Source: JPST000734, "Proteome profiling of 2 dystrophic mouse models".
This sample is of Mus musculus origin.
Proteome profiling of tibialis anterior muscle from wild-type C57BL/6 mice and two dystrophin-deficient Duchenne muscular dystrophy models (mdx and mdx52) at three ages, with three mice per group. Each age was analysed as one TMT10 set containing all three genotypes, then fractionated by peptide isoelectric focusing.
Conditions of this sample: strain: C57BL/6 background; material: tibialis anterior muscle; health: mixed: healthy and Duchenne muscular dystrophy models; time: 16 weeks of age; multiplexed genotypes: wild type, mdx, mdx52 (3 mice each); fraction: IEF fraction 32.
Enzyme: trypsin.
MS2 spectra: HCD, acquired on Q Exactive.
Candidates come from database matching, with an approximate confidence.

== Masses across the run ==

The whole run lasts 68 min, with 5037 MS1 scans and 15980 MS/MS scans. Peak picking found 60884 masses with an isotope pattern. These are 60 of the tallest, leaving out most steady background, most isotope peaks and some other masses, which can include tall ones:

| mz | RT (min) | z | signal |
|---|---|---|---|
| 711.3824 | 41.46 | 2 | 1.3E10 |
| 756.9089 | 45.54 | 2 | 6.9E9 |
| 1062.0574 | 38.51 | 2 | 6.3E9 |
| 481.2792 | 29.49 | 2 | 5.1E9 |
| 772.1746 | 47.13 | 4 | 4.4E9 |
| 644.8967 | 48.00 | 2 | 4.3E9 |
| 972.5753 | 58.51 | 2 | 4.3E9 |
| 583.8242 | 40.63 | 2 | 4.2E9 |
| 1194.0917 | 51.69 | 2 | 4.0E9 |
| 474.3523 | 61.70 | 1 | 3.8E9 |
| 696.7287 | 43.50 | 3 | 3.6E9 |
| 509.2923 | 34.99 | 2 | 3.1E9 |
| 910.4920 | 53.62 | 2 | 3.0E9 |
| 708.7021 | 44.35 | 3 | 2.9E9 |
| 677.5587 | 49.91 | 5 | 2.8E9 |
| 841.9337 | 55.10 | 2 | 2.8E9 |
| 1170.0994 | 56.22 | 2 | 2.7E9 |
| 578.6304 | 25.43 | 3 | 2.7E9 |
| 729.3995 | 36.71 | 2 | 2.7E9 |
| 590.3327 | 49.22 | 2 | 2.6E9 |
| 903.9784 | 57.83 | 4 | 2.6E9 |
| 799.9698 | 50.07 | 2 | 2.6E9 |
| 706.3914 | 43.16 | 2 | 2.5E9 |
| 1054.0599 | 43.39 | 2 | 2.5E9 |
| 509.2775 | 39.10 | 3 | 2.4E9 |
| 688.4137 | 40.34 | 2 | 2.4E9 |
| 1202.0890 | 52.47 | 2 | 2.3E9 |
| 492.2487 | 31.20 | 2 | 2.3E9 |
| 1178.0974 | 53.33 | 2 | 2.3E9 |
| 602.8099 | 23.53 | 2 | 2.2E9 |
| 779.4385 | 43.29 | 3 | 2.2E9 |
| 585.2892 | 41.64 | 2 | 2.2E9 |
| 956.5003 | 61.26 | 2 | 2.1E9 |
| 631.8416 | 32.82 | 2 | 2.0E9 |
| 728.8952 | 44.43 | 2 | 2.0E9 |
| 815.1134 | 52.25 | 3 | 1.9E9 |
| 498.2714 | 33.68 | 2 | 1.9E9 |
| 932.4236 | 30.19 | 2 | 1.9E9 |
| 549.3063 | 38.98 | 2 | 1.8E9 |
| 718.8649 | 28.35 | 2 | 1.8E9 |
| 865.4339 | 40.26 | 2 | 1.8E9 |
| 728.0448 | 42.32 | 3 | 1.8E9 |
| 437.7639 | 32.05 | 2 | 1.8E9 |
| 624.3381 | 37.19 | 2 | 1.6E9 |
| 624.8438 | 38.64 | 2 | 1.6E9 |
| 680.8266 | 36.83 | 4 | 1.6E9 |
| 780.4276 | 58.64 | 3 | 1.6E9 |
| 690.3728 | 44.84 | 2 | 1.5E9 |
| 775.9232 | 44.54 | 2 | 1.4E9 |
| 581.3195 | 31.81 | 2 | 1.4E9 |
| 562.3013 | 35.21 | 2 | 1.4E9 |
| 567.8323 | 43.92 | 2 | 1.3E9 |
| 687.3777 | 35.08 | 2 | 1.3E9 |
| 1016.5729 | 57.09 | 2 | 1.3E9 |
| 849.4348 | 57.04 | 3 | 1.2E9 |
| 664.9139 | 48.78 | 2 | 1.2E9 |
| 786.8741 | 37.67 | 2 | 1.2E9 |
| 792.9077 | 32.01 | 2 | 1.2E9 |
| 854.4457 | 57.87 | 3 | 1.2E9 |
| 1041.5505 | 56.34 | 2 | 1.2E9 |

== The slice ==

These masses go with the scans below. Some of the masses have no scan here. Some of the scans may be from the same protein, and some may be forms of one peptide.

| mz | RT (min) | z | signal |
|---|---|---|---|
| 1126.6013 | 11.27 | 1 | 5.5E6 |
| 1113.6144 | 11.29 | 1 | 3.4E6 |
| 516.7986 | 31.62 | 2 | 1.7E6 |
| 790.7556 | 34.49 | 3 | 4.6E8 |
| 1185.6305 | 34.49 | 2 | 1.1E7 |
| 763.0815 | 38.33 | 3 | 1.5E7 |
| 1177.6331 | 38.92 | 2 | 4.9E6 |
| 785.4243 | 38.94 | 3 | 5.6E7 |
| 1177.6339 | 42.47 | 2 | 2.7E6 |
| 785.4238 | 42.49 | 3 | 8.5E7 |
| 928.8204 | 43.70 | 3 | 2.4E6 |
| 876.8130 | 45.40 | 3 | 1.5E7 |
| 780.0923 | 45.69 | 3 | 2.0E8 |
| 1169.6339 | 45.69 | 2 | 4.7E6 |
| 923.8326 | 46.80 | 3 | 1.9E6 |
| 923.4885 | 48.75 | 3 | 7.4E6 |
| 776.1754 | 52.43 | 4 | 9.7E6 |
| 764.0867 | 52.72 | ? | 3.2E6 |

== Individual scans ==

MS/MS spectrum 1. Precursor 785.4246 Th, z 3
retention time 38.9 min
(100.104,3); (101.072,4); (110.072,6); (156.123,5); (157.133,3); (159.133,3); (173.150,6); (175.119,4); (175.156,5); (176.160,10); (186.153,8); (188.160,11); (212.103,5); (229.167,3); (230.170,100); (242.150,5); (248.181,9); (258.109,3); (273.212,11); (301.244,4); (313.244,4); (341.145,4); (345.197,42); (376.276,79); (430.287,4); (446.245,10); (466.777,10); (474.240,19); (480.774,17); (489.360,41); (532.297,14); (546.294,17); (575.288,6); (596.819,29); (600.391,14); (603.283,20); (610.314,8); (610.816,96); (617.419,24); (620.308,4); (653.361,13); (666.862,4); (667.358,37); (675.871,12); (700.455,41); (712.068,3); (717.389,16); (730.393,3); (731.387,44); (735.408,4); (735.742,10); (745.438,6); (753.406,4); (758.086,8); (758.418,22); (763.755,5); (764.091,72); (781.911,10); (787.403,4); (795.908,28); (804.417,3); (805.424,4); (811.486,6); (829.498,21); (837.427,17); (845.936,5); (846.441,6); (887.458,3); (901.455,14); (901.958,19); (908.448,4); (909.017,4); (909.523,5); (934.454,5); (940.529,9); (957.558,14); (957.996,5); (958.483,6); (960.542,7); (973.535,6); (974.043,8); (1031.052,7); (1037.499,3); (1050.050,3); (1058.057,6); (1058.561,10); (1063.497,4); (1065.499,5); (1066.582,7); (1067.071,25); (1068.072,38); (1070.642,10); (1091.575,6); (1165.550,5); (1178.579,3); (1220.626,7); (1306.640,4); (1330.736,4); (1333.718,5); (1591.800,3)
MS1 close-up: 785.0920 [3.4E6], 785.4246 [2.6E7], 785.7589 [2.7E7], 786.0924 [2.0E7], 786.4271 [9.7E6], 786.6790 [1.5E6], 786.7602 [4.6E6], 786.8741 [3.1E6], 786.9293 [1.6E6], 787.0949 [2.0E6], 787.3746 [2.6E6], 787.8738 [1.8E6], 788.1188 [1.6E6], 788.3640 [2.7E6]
Fragment ions:
ion	m/z
cleaved tag	230.17
b(6)++	610.82
y(1)	376.28
p-CH4SO+++	764.09
b(8)++	731.39
b(1)	345.20
y(2)	489.36
y(4)-CH4SO	700.46
b(7)++	667.36
b(9)++	795.91
y(3)	617.42
y(5)-CH4SO	829.50
b(3)	603.28
b(2)	474.24
b(4)++	480.77
b(5)++	546.29
y(3)-NH3	600.39
y(6)-CH4SO	957.56
a(2)	446.25
y(7)-CH4SO	1070.64
b(6)	1220.63
b(4)	960.54
a(3)	575.29
b(5)	1091.58
b(7)	1333.72
b(9)-NH3++	787.40
Q immonium	101.07
Sequence: (tmt)-DEEK(tmt)MELQEM(ox)QLK(tmt)
How sure: 0.99

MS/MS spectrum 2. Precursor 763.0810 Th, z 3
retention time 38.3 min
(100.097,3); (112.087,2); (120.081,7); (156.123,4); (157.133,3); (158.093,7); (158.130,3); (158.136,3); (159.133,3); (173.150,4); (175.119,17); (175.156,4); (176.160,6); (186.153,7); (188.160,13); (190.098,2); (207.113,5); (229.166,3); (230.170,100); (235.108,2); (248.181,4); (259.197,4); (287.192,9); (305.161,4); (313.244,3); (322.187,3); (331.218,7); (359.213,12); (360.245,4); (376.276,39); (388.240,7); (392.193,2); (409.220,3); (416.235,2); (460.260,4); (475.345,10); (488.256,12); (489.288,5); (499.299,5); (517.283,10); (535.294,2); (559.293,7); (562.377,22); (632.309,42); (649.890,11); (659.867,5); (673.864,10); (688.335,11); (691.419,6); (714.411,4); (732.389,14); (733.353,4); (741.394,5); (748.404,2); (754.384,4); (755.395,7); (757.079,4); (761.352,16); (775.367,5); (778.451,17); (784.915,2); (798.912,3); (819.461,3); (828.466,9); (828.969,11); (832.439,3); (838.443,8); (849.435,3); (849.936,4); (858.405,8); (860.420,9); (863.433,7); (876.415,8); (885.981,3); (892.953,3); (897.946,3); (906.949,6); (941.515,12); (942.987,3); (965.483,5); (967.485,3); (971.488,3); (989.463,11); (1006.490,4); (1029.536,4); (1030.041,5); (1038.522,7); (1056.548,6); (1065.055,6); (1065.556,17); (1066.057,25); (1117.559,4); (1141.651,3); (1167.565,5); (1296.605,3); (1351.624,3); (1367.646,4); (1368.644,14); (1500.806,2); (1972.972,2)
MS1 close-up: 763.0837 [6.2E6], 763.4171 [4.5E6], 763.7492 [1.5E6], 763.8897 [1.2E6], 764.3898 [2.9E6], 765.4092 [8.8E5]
Fragment ions:
ion	m/z
cleaved tag	230.17
b(4)	632.31
y(1)	376.28
y(3)	562.38
y(5)	778.45
b(5)	761.35
y(6)	941.52
b(7)	989.46
y(7)++	649.89
y(10)++ M+1	828.97
b(8)++	673.86
b(3)	517.28
y(2)	475.35
b(1)	287.19
y(10)++	828.47
b(6)	860.42
b(2)	388.24
b(9)++	755.40
b(11)++	863.43
y(4)	691.42
b(12)++	906.95
a(3)	489.29
a(2)	360.25
p-H2O+++	757.08
a(1)	259.20
y(8)++	714.41
a(5)	733.35
b(10)++	798.91
y(11)++	885.98
y(10)-H2O++	819.46
b(12)-H2O++	897.95
Sequence: (tmt)-GTEDEVEK(tmt)YSESVK(tmt)
How sure: 0.99
Probably co-isolated: (tmt)-EEAESTLQSFR [z=2] - y(1) 175.12, y(2) 322.19, y(3) 409.22, b(2) 488.26, b(3) 559.29, b(4) 688.34, b(5) 775.37, y(7) 838.44, b(6) 876.42, y(8) 967.49, y(9) 1038.52, b(8) 1117.56, y(10) 1167.57

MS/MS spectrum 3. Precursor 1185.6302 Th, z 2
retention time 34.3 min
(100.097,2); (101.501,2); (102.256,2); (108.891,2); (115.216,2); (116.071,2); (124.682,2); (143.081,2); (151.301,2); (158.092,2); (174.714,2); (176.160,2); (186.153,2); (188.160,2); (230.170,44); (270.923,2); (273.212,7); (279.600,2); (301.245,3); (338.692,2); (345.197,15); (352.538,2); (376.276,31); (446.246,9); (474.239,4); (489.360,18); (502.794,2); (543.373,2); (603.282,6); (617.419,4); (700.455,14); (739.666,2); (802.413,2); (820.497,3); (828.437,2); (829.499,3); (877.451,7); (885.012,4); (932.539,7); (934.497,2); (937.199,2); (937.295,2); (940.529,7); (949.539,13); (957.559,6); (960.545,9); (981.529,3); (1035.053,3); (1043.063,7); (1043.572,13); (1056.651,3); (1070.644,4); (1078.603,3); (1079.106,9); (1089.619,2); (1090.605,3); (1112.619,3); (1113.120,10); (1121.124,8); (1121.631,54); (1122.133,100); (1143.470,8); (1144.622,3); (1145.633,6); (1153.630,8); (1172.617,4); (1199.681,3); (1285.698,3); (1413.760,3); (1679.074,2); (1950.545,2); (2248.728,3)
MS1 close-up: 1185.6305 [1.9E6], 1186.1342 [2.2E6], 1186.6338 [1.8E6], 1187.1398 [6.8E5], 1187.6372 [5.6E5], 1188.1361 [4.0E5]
Compared with scan 1, this peptide measures about 15.99 Da heavier. Shared peaks include scan 1's b(1), b(2), b(3), b(4), y(1), y(2) and y(3).
Fragment ions:
ion	m/z
cleaved tag	230.17
y(1)	376.28
y(2)	489.36
b(1)	345.20
y(4)-CH4SO	700.46
b(5)-CH4SO	1043.57
b(4)	960.55
a(2)	446.25
p-CH4SO++	1153.63
y(6)-CH4SO	957.56
b(3)	603.28
b(2)	474.24
b(6)-CH4SO	1172.62
y(3)	617.42
y(7)-CH4SO	1070.64
y(5)-CH4SO	829.50
y(8)-CH4SO	1199.68
b(7)-CH4SO	1285.70
b(8)-CH4SO	1413.76
Sequence: (tmt)-DEEK(tmt)M(ox)ELQEM(ox)QLK(tmt)
How sure: 0.99

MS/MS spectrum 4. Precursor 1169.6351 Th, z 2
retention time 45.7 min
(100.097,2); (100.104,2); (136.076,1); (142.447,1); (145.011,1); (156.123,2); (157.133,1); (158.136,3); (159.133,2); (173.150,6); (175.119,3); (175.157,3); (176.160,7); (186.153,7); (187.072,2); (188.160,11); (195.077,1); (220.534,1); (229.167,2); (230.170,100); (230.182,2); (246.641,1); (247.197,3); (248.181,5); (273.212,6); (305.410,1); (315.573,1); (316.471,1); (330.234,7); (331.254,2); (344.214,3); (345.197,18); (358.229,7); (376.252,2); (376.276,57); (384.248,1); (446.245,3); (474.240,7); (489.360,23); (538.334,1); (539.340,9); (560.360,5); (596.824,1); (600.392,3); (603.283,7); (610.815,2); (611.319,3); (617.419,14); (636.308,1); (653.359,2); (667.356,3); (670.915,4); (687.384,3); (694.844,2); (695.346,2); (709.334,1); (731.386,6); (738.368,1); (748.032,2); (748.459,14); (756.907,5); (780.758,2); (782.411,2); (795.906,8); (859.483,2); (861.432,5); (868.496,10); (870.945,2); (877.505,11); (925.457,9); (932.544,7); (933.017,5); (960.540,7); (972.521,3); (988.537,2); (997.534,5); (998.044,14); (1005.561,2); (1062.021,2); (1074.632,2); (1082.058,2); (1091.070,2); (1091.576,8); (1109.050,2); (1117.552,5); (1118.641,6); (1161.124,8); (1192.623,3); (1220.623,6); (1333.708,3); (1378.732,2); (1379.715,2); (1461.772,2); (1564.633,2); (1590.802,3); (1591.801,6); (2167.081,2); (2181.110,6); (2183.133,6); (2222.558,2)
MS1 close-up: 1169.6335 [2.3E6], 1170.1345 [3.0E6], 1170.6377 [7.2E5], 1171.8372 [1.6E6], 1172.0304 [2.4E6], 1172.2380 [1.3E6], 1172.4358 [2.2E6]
Compared with scan 1, the neutral mass is about 16.00 Da lighter. Shared peaks include that scan's b(6)++, b(7), b(7)++, b(8)++, b(9)++, y(1), y(2) and y(3).
Fragment ions:
ion	m/z
cleaved tag	230.17
y(1)	376.28
y(2)	489.36
b(1)	345.20
y(4)	748.46
y(3)	617.42
y(5)	877.51
y(10)++	868.50
b(11)++	925.46
p-NH3++	1161.12
b(5)	1091.58
b(9)++	795.91
b(4)	960.54
b(2)	474.24
b(3)	603.28
a(4)	932.54
y(7)	1118.64
b(6)	1220.62
b(8)++	731.39
y(12)++	997.53
b(10)++	861.43
y(11)++	933.02
b(7)	1333.71
b(7)++	667.36
a(6)	1192.62
b(9)	1590.80
a(2)	446.25
y(3)-NH3	600.39
b(6)++ M+1	611.32
y(6)-NH3	988.54
y(6)	1005.56
b(8)	1461.77
y(5)-H2O	859.48
b(6)++	610.82
y(9)	1378.73
Sequence: (tmt)-DEEK(tmt)MELQEMQLK(tmt)
How sure: 0.99

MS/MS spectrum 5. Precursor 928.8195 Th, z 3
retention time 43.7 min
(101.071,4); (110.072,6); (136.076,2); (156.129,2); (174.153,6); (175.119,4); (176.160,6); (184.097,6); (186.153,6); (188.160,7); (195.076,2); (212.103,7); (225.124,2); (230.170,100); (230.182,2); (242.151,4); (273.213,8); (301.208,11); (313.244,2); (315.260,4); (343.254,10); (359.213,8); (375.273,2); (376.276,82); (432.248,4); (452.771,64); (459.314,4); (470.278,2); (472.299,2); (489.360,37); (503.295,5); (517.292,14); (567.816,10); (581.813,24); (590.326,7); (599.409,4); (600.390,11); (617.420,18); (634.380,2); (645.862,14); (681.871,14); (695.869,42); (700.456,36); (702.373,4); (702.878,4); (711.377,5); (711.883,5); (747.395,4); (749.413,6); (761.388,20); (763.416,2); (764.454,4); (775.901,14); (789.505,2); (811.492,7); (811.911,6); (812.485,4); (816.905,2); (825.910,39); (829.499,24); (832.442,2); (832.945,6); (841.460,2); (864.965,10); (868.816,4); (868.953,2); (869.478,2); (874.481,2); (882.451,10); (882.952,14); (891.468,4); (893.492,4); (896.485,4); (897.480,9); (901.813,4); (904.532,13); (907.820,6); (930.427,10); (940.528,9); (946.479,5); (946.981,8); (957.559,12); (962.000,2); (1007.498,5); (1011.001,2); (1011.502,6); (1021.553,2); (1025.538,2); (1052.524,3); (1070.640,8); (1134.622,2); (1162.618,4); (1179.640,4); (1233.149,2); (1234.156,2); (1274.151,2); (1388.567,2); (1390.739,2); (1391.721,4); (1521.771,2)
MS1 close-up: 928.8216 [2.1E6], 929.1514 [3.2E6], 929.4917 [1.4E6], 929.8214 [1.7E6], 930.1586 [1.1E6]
Against scan 3, this peptide measures about 414.19 Da heavier. Shared peaks include that scan's y(1), y(2) and y(3).
Fragment ions:
ion	m/z
cleaved tag	230.17
y(1)	376.28
b(4)++	452.77
b(7)++	695.87
b(9)++	825.91
y(2)	489.36
y(4)-CH4SO	700.46
y(5)-CH4SO	829.50
b(6)++	581.81
b(8)++	761.39
y(3)	617.42
b(5)++	517.29
b(10)++ M+1	882.95
b(4)	904.53
y(6)-CH4SO	957.56
b(1)	301.21
y(3)-NH3	600.39
b(10)++	882.45
a(1)	273.21
y(7)-CH4SO	1070.64
b(11)++ M+1	946.98
b(11)++	946.48
y(5)	893.49
y(3)-H2O	599.41
y(4)	764.45
LQ internal	242.15
b(6)	1162.62
Q immonium	101.07
b(2)	432.25
b(12)++	1011.00
b(3)	789.51
b(9)-H2O++	816.91
b(7)	1390.74
y(6)	1021.55
b(8)	1521.77
a(6)	1134.62
Sequence: (tmt)-AMK(tmt)DEEK(succ)MELQEM(ox)QLK(tmt)
How sure: 0.85

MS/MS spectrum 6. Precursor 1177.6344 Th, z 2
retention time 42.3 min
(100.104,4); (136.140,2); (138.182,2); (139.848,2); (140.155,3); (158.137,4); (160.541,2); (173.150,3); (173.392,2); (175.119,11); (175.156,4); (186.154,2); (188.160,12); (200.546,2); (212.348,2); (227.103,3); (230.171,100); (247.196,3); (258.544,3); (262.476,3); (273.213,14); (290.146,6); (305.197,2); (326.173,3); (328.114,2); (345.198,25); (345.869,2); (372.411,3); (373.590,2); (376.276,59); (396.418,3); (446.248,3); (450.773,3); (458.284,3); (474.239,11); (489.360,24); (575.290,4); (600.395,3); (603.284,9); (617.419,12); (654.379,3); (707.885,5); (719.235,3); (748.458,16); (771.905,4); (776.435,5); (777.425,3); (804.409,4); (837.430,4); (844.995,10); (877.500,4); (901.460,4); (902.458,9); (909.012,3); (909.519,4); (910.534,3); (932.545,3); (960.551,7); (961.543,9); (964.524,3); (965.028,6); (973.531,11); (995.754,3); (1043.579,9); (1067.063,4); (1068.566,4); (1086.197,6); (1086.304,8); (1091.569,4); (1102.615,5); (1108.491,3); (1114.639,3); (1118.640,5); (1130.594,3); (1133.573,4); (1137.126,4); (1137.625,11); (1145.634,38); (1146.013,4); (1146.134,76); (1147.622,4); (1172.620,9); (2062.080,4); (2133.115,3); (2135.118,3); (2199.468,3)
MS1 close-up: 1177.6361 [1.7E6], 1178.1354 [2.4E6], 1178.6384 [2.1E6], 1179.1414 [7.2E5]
The same neutral mass as scan 1, at another charge, but 3 min later. A modification may sit on another residue here, which would move the fragments between the two sites. Shared peaks include that scan's b(1), b(2), b(3), y(1), y(2) and y(3).
Fragment ions:
ion	m/z
cleaved tag	230.17
p-CH4SO++ M+1	1146.13
y(1)	376.28
p-CH4SO++	1145.63
b(1)	345.20
y(2)	489.36
y(4)	748.46
y(3)	617.42
b(2)	474.24
b(3)	603.28
b(6)-CH4SO	1172.62
b(5)-CH4SO	1043.58
y(7)	1118.64
a(3)	575.29
y(5)	877.50
y(3)-NH3	600.40
a(2)	446.25
Sequence: (tmt)-DEEK(tmt)M(ox)ELQEMQLK(tmt)
How sure: 0.99

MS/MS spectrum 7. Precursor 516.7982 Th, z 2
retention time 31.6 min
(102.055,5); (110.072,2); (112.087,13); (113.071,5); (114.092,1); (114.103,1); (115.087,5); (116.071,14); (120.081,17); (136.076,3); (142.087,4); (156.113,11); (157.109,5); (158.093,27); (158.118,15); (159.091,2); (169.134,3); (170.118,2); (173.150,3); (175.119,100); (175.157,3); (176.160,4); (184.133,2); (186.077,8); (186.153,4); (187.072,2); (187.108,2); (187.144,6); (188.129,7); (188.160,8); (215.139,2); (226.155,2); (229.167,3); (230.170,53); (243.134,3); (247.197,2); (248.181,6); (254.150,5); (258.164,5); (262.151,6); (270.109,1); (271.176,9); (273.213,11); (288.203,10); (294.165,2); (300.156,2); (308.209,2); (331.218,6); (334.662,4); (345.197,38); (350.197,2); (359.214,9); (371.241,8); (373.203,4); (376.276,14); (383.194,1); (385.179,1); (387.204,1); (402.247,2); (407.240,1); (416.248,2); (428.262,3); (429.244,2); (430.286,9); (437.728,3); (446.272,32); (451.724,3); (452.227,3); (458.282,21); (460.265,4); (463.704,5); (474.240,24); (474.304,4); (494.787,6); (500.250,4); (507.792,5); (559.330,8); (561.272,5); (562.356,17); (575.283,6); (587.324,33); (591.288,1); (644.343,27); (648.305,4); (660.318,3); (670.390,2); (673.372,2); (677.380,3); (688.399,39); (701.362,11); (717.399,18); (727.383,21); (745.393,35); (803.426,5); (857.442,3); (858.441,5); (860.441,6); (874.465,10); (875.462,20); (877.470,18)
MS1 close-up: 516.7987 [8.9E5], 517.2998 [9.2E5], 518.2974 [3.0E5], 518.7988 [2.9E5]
Fragment ions:
ion	m/z
y(1)	175.12
cleaved tag	230.17
y(6)	688.40
b(1)	345.20
b(5)	745.39
b(3)	587.32
y(4)	446.27
y(1)-NH3	158.09
b(4)	644.34
b(2)	458.28
b(5)-H2O	727.38
a(5)	717.40
R-NH3 immonium	112.09
y(2)	288.20
y(2)-NH3	271.18
a(2)	430.29
a(3)	559.33
y(3)-H2O	371.24
TI-CO internal	187.14
y(1)-H2O	157.11
p-H2O++	507.79
E immonium	102.06
y(4)-H2O	428.26
LE internal	243.13
TI internal	215.14
y(4)-NH3	429.24
LEG internal	300.16
y(6)-H2O	670.39
EG internal	187.07
Sequence: (tmt)-DLEGTIR
How sure: 0.98

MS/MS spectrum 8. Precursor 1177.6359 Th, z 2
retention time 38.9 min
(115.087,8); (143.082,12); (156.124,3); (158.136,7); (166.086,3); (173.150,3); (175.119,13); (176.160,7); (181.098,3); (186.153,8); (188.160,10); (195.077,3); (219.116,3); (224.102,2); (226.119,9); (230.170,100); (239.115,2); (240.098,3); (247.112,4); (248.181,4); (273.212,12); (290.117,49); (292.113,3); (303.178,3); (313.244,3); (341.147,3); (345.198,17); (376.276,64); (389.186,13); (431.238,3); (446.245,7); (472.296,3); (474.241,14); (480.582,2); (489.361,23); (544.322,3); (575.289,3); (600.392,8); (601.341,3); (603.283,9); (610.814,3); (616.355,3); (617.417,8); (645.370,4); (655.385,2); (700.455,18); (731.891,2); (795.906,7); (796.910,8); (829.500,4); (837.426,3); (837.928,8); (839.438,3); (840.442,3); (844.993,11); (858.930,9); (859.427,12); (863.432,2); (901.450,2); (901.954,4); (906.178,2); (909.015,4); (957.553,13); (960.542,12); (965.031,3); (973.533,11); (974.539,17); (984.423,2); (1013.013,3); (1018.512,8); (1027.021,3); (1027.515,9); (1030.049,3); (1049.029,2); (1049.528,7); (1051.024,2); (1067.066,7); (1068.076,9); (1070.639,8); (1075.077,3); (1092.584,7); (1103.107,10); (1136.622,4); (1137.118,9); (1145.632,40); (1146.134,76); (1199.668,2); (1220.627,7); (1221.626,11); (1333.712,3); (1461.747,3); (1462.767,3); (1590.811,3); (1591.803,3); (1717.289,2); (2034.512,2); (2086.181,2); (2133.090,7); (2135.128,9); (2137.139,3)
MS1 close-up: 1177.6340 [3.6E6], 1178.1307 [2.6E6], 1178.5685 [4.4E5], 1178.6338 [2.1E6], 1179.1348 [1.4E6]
Same precursor as scan 6, but 3 min earlier. A modification may sit on another residue here, which would move the fragments between the two sites. The peaks in common include scan 6's b(1), b(2), b(3), y(1), y(2) and y(3).
Fragment ions:
ion	m/z
cleaved tag	230.17
p-CH4SO++ M+1	1146.13
y(1)	376.28
p-CH4SO++	1145.63
y(2)	489.36
y(4)-CH4SO	700.46
b(1)	345.20
b(2)	474.24
M(ox)QL internal	389.19
y(6)-CH4SO	957.55
b(4)	960.54
b(3)	603.28
y(7)-CH4SO	1070.64
y(3)-NH3	600.39
y(3)	617.42
b(9)++	795.91
a(2)	446.25
b(6)	1220.63
y(5)-CH4SO	829.50
b(9) M+1	1591.80
a(3)	575.29
b(9)	1590.81
b(6)++	610.81
EEK(tmt) internal	616.36
b(7)	1333.71
Sequence: (tmt)-DEEK(tmt)MELQEM(ox)QLK(tmt)
How sure: 0.99

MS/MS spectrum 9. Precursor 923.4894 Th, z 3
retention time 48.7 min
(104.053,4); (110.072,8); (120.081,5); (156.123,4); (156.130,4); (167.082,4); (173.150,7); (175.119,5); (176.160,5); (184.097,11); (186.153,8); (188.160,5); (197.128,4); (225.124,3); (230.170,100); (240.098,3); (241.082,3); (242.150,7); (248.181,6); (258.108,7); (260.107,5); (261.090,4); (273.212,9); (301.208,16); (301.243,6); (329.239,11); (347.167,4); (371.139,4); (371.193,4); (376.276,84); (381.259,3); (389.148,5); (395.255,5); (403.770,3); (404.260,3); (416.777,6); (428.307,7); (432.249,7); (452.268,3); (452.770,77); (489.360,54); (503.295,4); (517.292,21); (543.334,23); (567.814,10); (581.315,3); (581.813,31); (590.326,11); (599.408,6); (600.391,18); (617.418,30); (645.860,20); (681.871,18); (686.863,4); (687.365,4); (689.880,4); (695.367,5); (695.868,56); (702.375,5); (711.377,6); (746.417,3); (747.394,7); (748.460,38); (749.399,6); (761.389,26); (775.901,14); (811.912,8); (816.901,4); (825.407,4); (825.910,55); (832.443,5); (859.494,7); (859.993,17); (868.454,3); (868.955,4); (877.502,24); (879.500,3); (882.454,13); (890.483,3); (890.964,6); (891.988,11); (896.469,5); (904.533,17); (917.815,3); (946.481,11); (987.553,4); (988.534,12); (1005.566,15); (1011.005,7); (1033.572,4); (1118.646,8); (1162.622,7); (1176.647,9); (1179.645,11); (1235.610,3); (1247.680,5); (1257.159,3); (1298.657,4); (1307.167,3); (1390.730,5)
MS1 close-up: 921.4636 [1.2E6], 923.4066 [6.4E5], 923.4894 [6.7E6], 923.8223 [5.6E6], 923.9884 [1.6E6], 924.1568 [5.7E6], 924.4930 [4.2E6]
Compared with scan 5, this peptide measures about 15.99 Da lighter. Shared peaks include scan 5's b(8)++, b(9)++, b(10)++, b(11)++, b(12)++, y(1), y(2) and y(3). Shifted by that mass: that scan's y(4) to 748.46, y(5) to 877.50, y(6) to 1005.57.
Fragment ions:
ion	m/z
cleaved tag	230.17
y(1)	376.28
b(4)++	452.77
b(7)++	695.87
b(9)++	825.91
y(2)	489.36
y(4)	748.46
b(6)++	581.81
y(3)	617.42
b(8)++	761.39
y(5)	877.50
b(5)++	517.29
y(3)-NH3	600.39
b(4)	904.53
b(1)	301.21
y(6)	1005.57
b(10)++	882.45
y(6)-NH3	988.53
b(11)++	946.48
a(1)	273.21
y(7)	1118.65
y(5)-H2O	859.49
b(2)	432.25
b(6)	1162.62
LQ internal	242.15
QE internal	258.11
b(12)++	1011.01
y(3)-H2O	599.41
b(7)	1390.73
y(8)	1247.68
b(3)++	395.26
MQ internal	260.11
QEM internal	389.15
M immonium	104.05
ME internal	261.09
b(9)-H2O++	816.90
QEM-H2O internal	371.14
b(7)-H2O++ M+1	687.37
ELQ internal	371.19
b(5)	1033.57
b(7)-H2O++	686.86
y(6)-H2O	987.55
p-NH3+++	917.82
QE-H2O internal	240.10
Sequence: (tmt)-AMK(tmt)DEEK(succ)MELQEMQLK(tmt)
How sure: 0.90

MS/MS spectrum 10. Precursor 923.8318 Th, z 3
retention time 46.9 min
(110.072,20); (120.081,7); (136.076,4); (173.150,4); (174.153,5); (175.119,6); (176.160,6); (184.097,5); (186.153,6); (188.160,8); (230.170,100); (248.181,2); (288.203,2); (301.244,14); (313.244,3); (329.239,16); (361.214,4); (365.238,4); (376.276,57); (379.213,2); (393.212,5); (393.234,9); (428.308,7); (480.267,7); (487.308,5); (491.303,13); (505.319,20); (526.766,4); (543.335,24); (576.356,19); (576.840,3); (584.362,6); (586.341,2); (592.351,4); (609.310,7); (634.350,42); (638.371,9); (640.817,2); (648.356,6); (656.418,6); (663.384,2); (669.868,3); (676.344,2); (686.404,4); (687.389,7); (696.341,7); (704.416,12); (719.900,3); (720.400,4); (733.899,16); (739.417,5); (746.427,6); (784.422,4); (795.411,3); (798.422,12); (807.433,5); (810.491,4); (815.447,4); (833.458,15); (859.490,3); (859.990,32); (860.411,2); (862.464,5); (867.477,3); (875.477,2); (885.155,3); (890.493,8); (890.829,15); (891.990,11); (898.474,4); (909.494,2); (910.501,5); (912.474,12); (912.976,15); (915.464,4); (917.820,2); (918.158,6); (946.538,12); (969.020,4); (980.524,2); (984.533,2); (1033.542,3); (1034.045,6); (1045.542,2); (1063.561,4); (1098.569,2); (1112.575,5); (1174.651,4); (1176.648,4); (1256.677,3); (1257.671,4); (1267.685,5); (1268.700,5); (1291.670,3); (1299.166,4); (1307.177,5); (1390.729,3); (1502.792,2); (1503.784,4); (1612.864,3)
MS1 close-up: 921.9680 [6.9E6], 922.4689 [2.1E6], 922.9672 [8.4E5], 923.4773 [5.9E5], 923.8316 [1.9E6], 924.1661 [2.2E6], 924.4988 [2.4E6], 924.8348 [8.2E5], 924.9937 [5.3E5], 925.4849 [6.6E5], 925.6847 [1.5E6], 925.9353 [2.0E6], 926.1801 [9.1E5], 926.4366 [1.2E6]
Fragment ions:
ion	m/z
cleaved tag	230.17
y(1)	376.28
b(7)++	634.35
y(2)	505.32
y(3)	576.36
b(9)++	733.90
b(11)++ M+1	912.98
y(5)	833.46
y(4)	704.42
b(10)++	798.42
b(11)++	912.47
y(6)	946.54
b(1)	393.23
b(4)	696.34
y(4)-NH3	687.39
b(3)	609.31
b(2)	480.27
b(13)++ M+1	1034.05
p-NH3+++	918.16
y(2)-H2O	487.31
b(7)	1267.69
y(7)	1174.65
a(1)	365.24
b(12)++	969.02
y(5)-H2O	815.45
y(4)-H2O	686.40
Y immonium	136.08
b(8)++	669.87
b(6)++	576.84
b(13)++	1033.54
b(5)	795.41
p-H2O+++	917.82
y(10)	1502.79
Sequence: (tmt)-YSESVK(tmt)DAQEK(succ)LEQAEK(tmt)
How sure: 0.90

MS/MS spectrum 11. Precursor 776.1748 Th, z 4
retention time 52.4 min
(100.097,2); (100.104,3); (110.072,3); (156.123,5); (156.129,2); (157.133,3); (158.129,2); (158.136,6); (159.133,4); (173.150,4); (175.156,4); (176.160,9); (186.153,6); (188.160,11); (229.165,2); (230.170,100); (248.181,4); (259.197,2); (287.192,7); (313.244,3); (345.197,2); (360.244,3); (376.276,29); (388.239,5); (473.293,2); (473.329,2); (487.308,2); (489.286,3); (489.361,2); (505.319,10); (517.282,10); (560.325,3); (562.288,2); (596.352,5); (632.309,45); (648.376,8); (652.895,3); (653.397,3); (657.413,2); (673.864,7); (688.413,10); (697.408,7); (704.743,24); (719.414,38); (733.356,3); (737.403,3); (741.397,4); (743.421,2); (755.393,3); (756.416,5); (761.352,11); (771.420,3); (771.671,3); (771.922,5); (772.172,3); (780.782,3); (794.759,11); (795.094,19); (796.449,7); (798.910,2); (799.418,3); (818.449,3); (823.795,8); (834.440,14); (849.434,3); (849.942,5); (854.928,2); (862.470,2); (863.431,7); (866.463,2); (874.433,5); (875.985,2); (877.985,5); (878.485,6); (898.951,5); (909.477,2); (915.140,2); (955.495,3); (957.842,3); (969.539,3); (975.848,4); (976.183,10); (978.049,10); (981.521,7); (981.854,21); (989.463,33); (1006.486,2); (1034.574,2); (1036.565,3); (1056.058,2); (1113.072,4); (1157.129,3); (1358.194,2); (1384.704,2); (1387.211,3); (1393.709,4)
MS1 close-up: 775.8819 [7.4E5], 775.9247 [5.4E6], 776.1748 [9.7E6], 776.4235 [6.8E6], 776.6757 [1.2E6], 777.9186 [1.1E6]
Fragment ions: -
Sequence: no confident match

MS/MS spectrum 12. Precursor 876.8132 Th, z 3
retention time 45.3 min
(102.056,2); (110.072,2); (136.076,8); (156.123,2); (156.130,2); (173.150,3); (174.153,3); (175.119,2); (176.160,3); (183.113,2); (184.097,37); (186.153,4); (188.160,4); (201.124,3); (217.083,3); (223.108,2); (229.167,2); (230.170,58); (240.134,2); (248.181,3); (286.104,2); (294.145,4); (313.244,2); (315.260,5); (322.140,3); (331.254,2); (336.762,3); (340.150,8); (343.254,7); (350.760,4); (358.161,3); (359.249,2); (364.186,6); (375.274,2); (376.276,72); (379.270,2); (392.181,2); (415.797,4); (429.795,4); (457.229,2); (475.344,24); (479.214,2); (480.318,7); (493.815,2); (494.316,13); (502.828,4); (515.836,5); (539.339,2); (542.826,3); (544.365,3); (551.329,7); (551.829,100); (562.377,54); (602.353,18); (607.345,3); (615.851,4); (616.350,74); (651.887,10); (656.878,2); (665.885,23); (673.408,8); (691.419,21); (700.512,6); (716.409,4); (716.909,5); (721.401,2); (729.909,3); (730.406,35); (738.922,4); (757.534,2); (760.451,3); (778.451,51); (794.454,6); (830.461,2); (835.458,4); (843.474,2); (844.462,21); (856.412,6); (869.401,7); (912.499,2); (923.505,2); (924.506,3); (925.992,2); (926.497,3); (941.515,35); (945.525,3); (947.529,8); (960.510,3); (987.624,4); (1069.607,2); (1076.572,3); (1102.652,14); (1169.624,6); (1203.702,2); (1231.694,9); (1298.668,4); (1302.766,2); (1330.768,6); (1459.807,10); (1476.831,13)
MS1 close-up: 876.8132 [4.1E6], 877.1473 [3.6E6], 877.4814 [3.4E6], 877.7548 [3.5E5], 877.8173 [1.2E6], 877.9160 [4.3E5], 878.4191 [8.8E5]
Against scan 2, this peptide measures about 341.20 Da heavier. Recurring here: that scan's y(1), y(2), y(3), y(4), y(5) and y(6). Moved by the same mass, divided by the ion's charge: scan 2's b(8)++ to 844.46 (b(10)++ here), b(9)++ to 925.99 (b(11)++ here).
Fragment ions:
ion	m/z
b(6)++	551.83
b(7)++	616.35
y(1)	376.28
cleaved tag	230.17
y(3)	562.38
y(5)	778.45
y(6)	941.52
b(9)++	730.41
y(2)	475.34
b(8)++	665.89
b(10)++	844.46
y(4)	691.42
b(6)	1102.65
b(5)++	494.32
b(9)	1459.81
b(7)	1231.69
Y immonium	136.08
y(4)-H2O	673.41
EK(succ)-H2O internal	340.15
b(1)	343.25
b(2)	700.51
K(succ)Y-CO internal	364.19
b(8)	1330.77
y(7)	1169.62
a(1)	315.26
b(2)++	350.76
b(5)	987.62
b(4)++	429.80
y(8)	1298.67
b(10)-H2O++	835.46
b(7)-H2O++	607.35
b(6)-H2O++	542.83
SE internal	217.08
b(11)++ M+1	926.50
EK(succ) internal	358.16
y(6)-H2O M+1	924.51
b(12)-H2O++	960.51
y(3)-H2O	544.37
b(9)-H2O++	721.40
y(6)-H2O	923.51
y(1)-NH3	359.25
b(3)++	379.27
a(7)	1203.70
E immonium	102.06
K(succ)Y internal	392.18
b(3)	757.53
VEK(succ) internal	457.23
K(succ)YS internal	479.21
a(8)	1302.77
b(8)-H2O++	656.88
b(11)++	925.99
Sequence: (tmt)-LK(tmt)GTEDEVEK(succ)YSESVK(tmt)
How sure: 0.90

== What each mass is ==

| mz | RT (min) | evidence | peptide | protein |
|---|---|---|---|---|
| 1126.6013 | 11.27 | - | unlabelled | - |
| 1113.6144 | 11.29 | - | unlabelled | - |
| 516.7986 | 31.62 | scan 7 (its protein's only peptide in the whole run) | (tmt)-DLEGTIR | Niban1 (rests on one peptide) |
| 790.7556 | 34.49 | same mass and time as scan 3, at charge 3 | (tmt)-DEEK(tmt)M(ox)ELQEM(ox)QLK(tmt) | Tpm2 |
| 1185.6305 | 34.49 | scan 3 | (tmt)-DEEK(tmt)M(ox)ELQEM(ox)QLK(tmt) | Tpm2 |
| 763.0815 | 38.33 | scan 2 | (tmt)-GTEDEVEK(tmt)YSESVK(tmt) | Tpm2 |
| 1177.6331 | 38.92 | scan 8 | (tmt)-DEEK(tmt)MELQEM(ox)QLK(tmt) | Tpm2 |
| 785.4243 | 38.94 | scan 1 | (tmt)-DEEK(tmt)MELQEM(ox)QLK(tmt) | Tpm2 |
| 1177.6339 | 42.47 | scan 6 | (tmt)-DEEK(tmt)M(ox)ELQEMQLK(tmt) | Tpm2 |
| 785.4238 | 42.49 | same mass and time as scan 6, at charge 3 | (tmt)-DEEK(tmt)M(ox)ELQEMQLK(tmt) | Tpm2 |
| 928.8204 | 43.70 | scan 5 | (tmt)-AMK(tmt)DEEK(succ)MELQEM(ox)QLK(tmt) | Tpm2 |
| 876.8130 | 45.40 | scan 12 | (tmt)-LK(tmt)GTEDEVEK(succ)YSESVK(tmt) | Tpm2 |
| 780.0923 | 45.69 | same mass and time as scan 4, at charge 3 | (tmt)-DEEK(tmt)MELQEMQLK(tmt) | Tpm2 |
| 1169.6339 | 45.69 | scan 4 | (tmt)-DEEK(tmt)MELQEMQLK(tmt) | Tpm2 |
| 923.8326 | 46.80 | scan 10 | (tmt)-YSESVK(tmt)DAQEK(succ)LEQAEK(tmt) | Tpm2 |
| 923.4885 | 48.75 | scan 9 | (tmt)-AMK(tmt)DEEK(succ)MELQEMQLK(tmt) | Tpm2 |
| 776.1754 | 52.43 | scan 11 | unlabelled | - |
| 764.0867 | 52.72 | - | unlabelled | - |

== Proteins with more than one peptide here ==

- Scans 1, 2, 3, 4, 5, 6, 8, 9, 10 and 12: 5 peptides of Tropomyosin beta chain (Tpm2, P58774). These scans cover residues 50-76 and 134-149 of its 284 residues.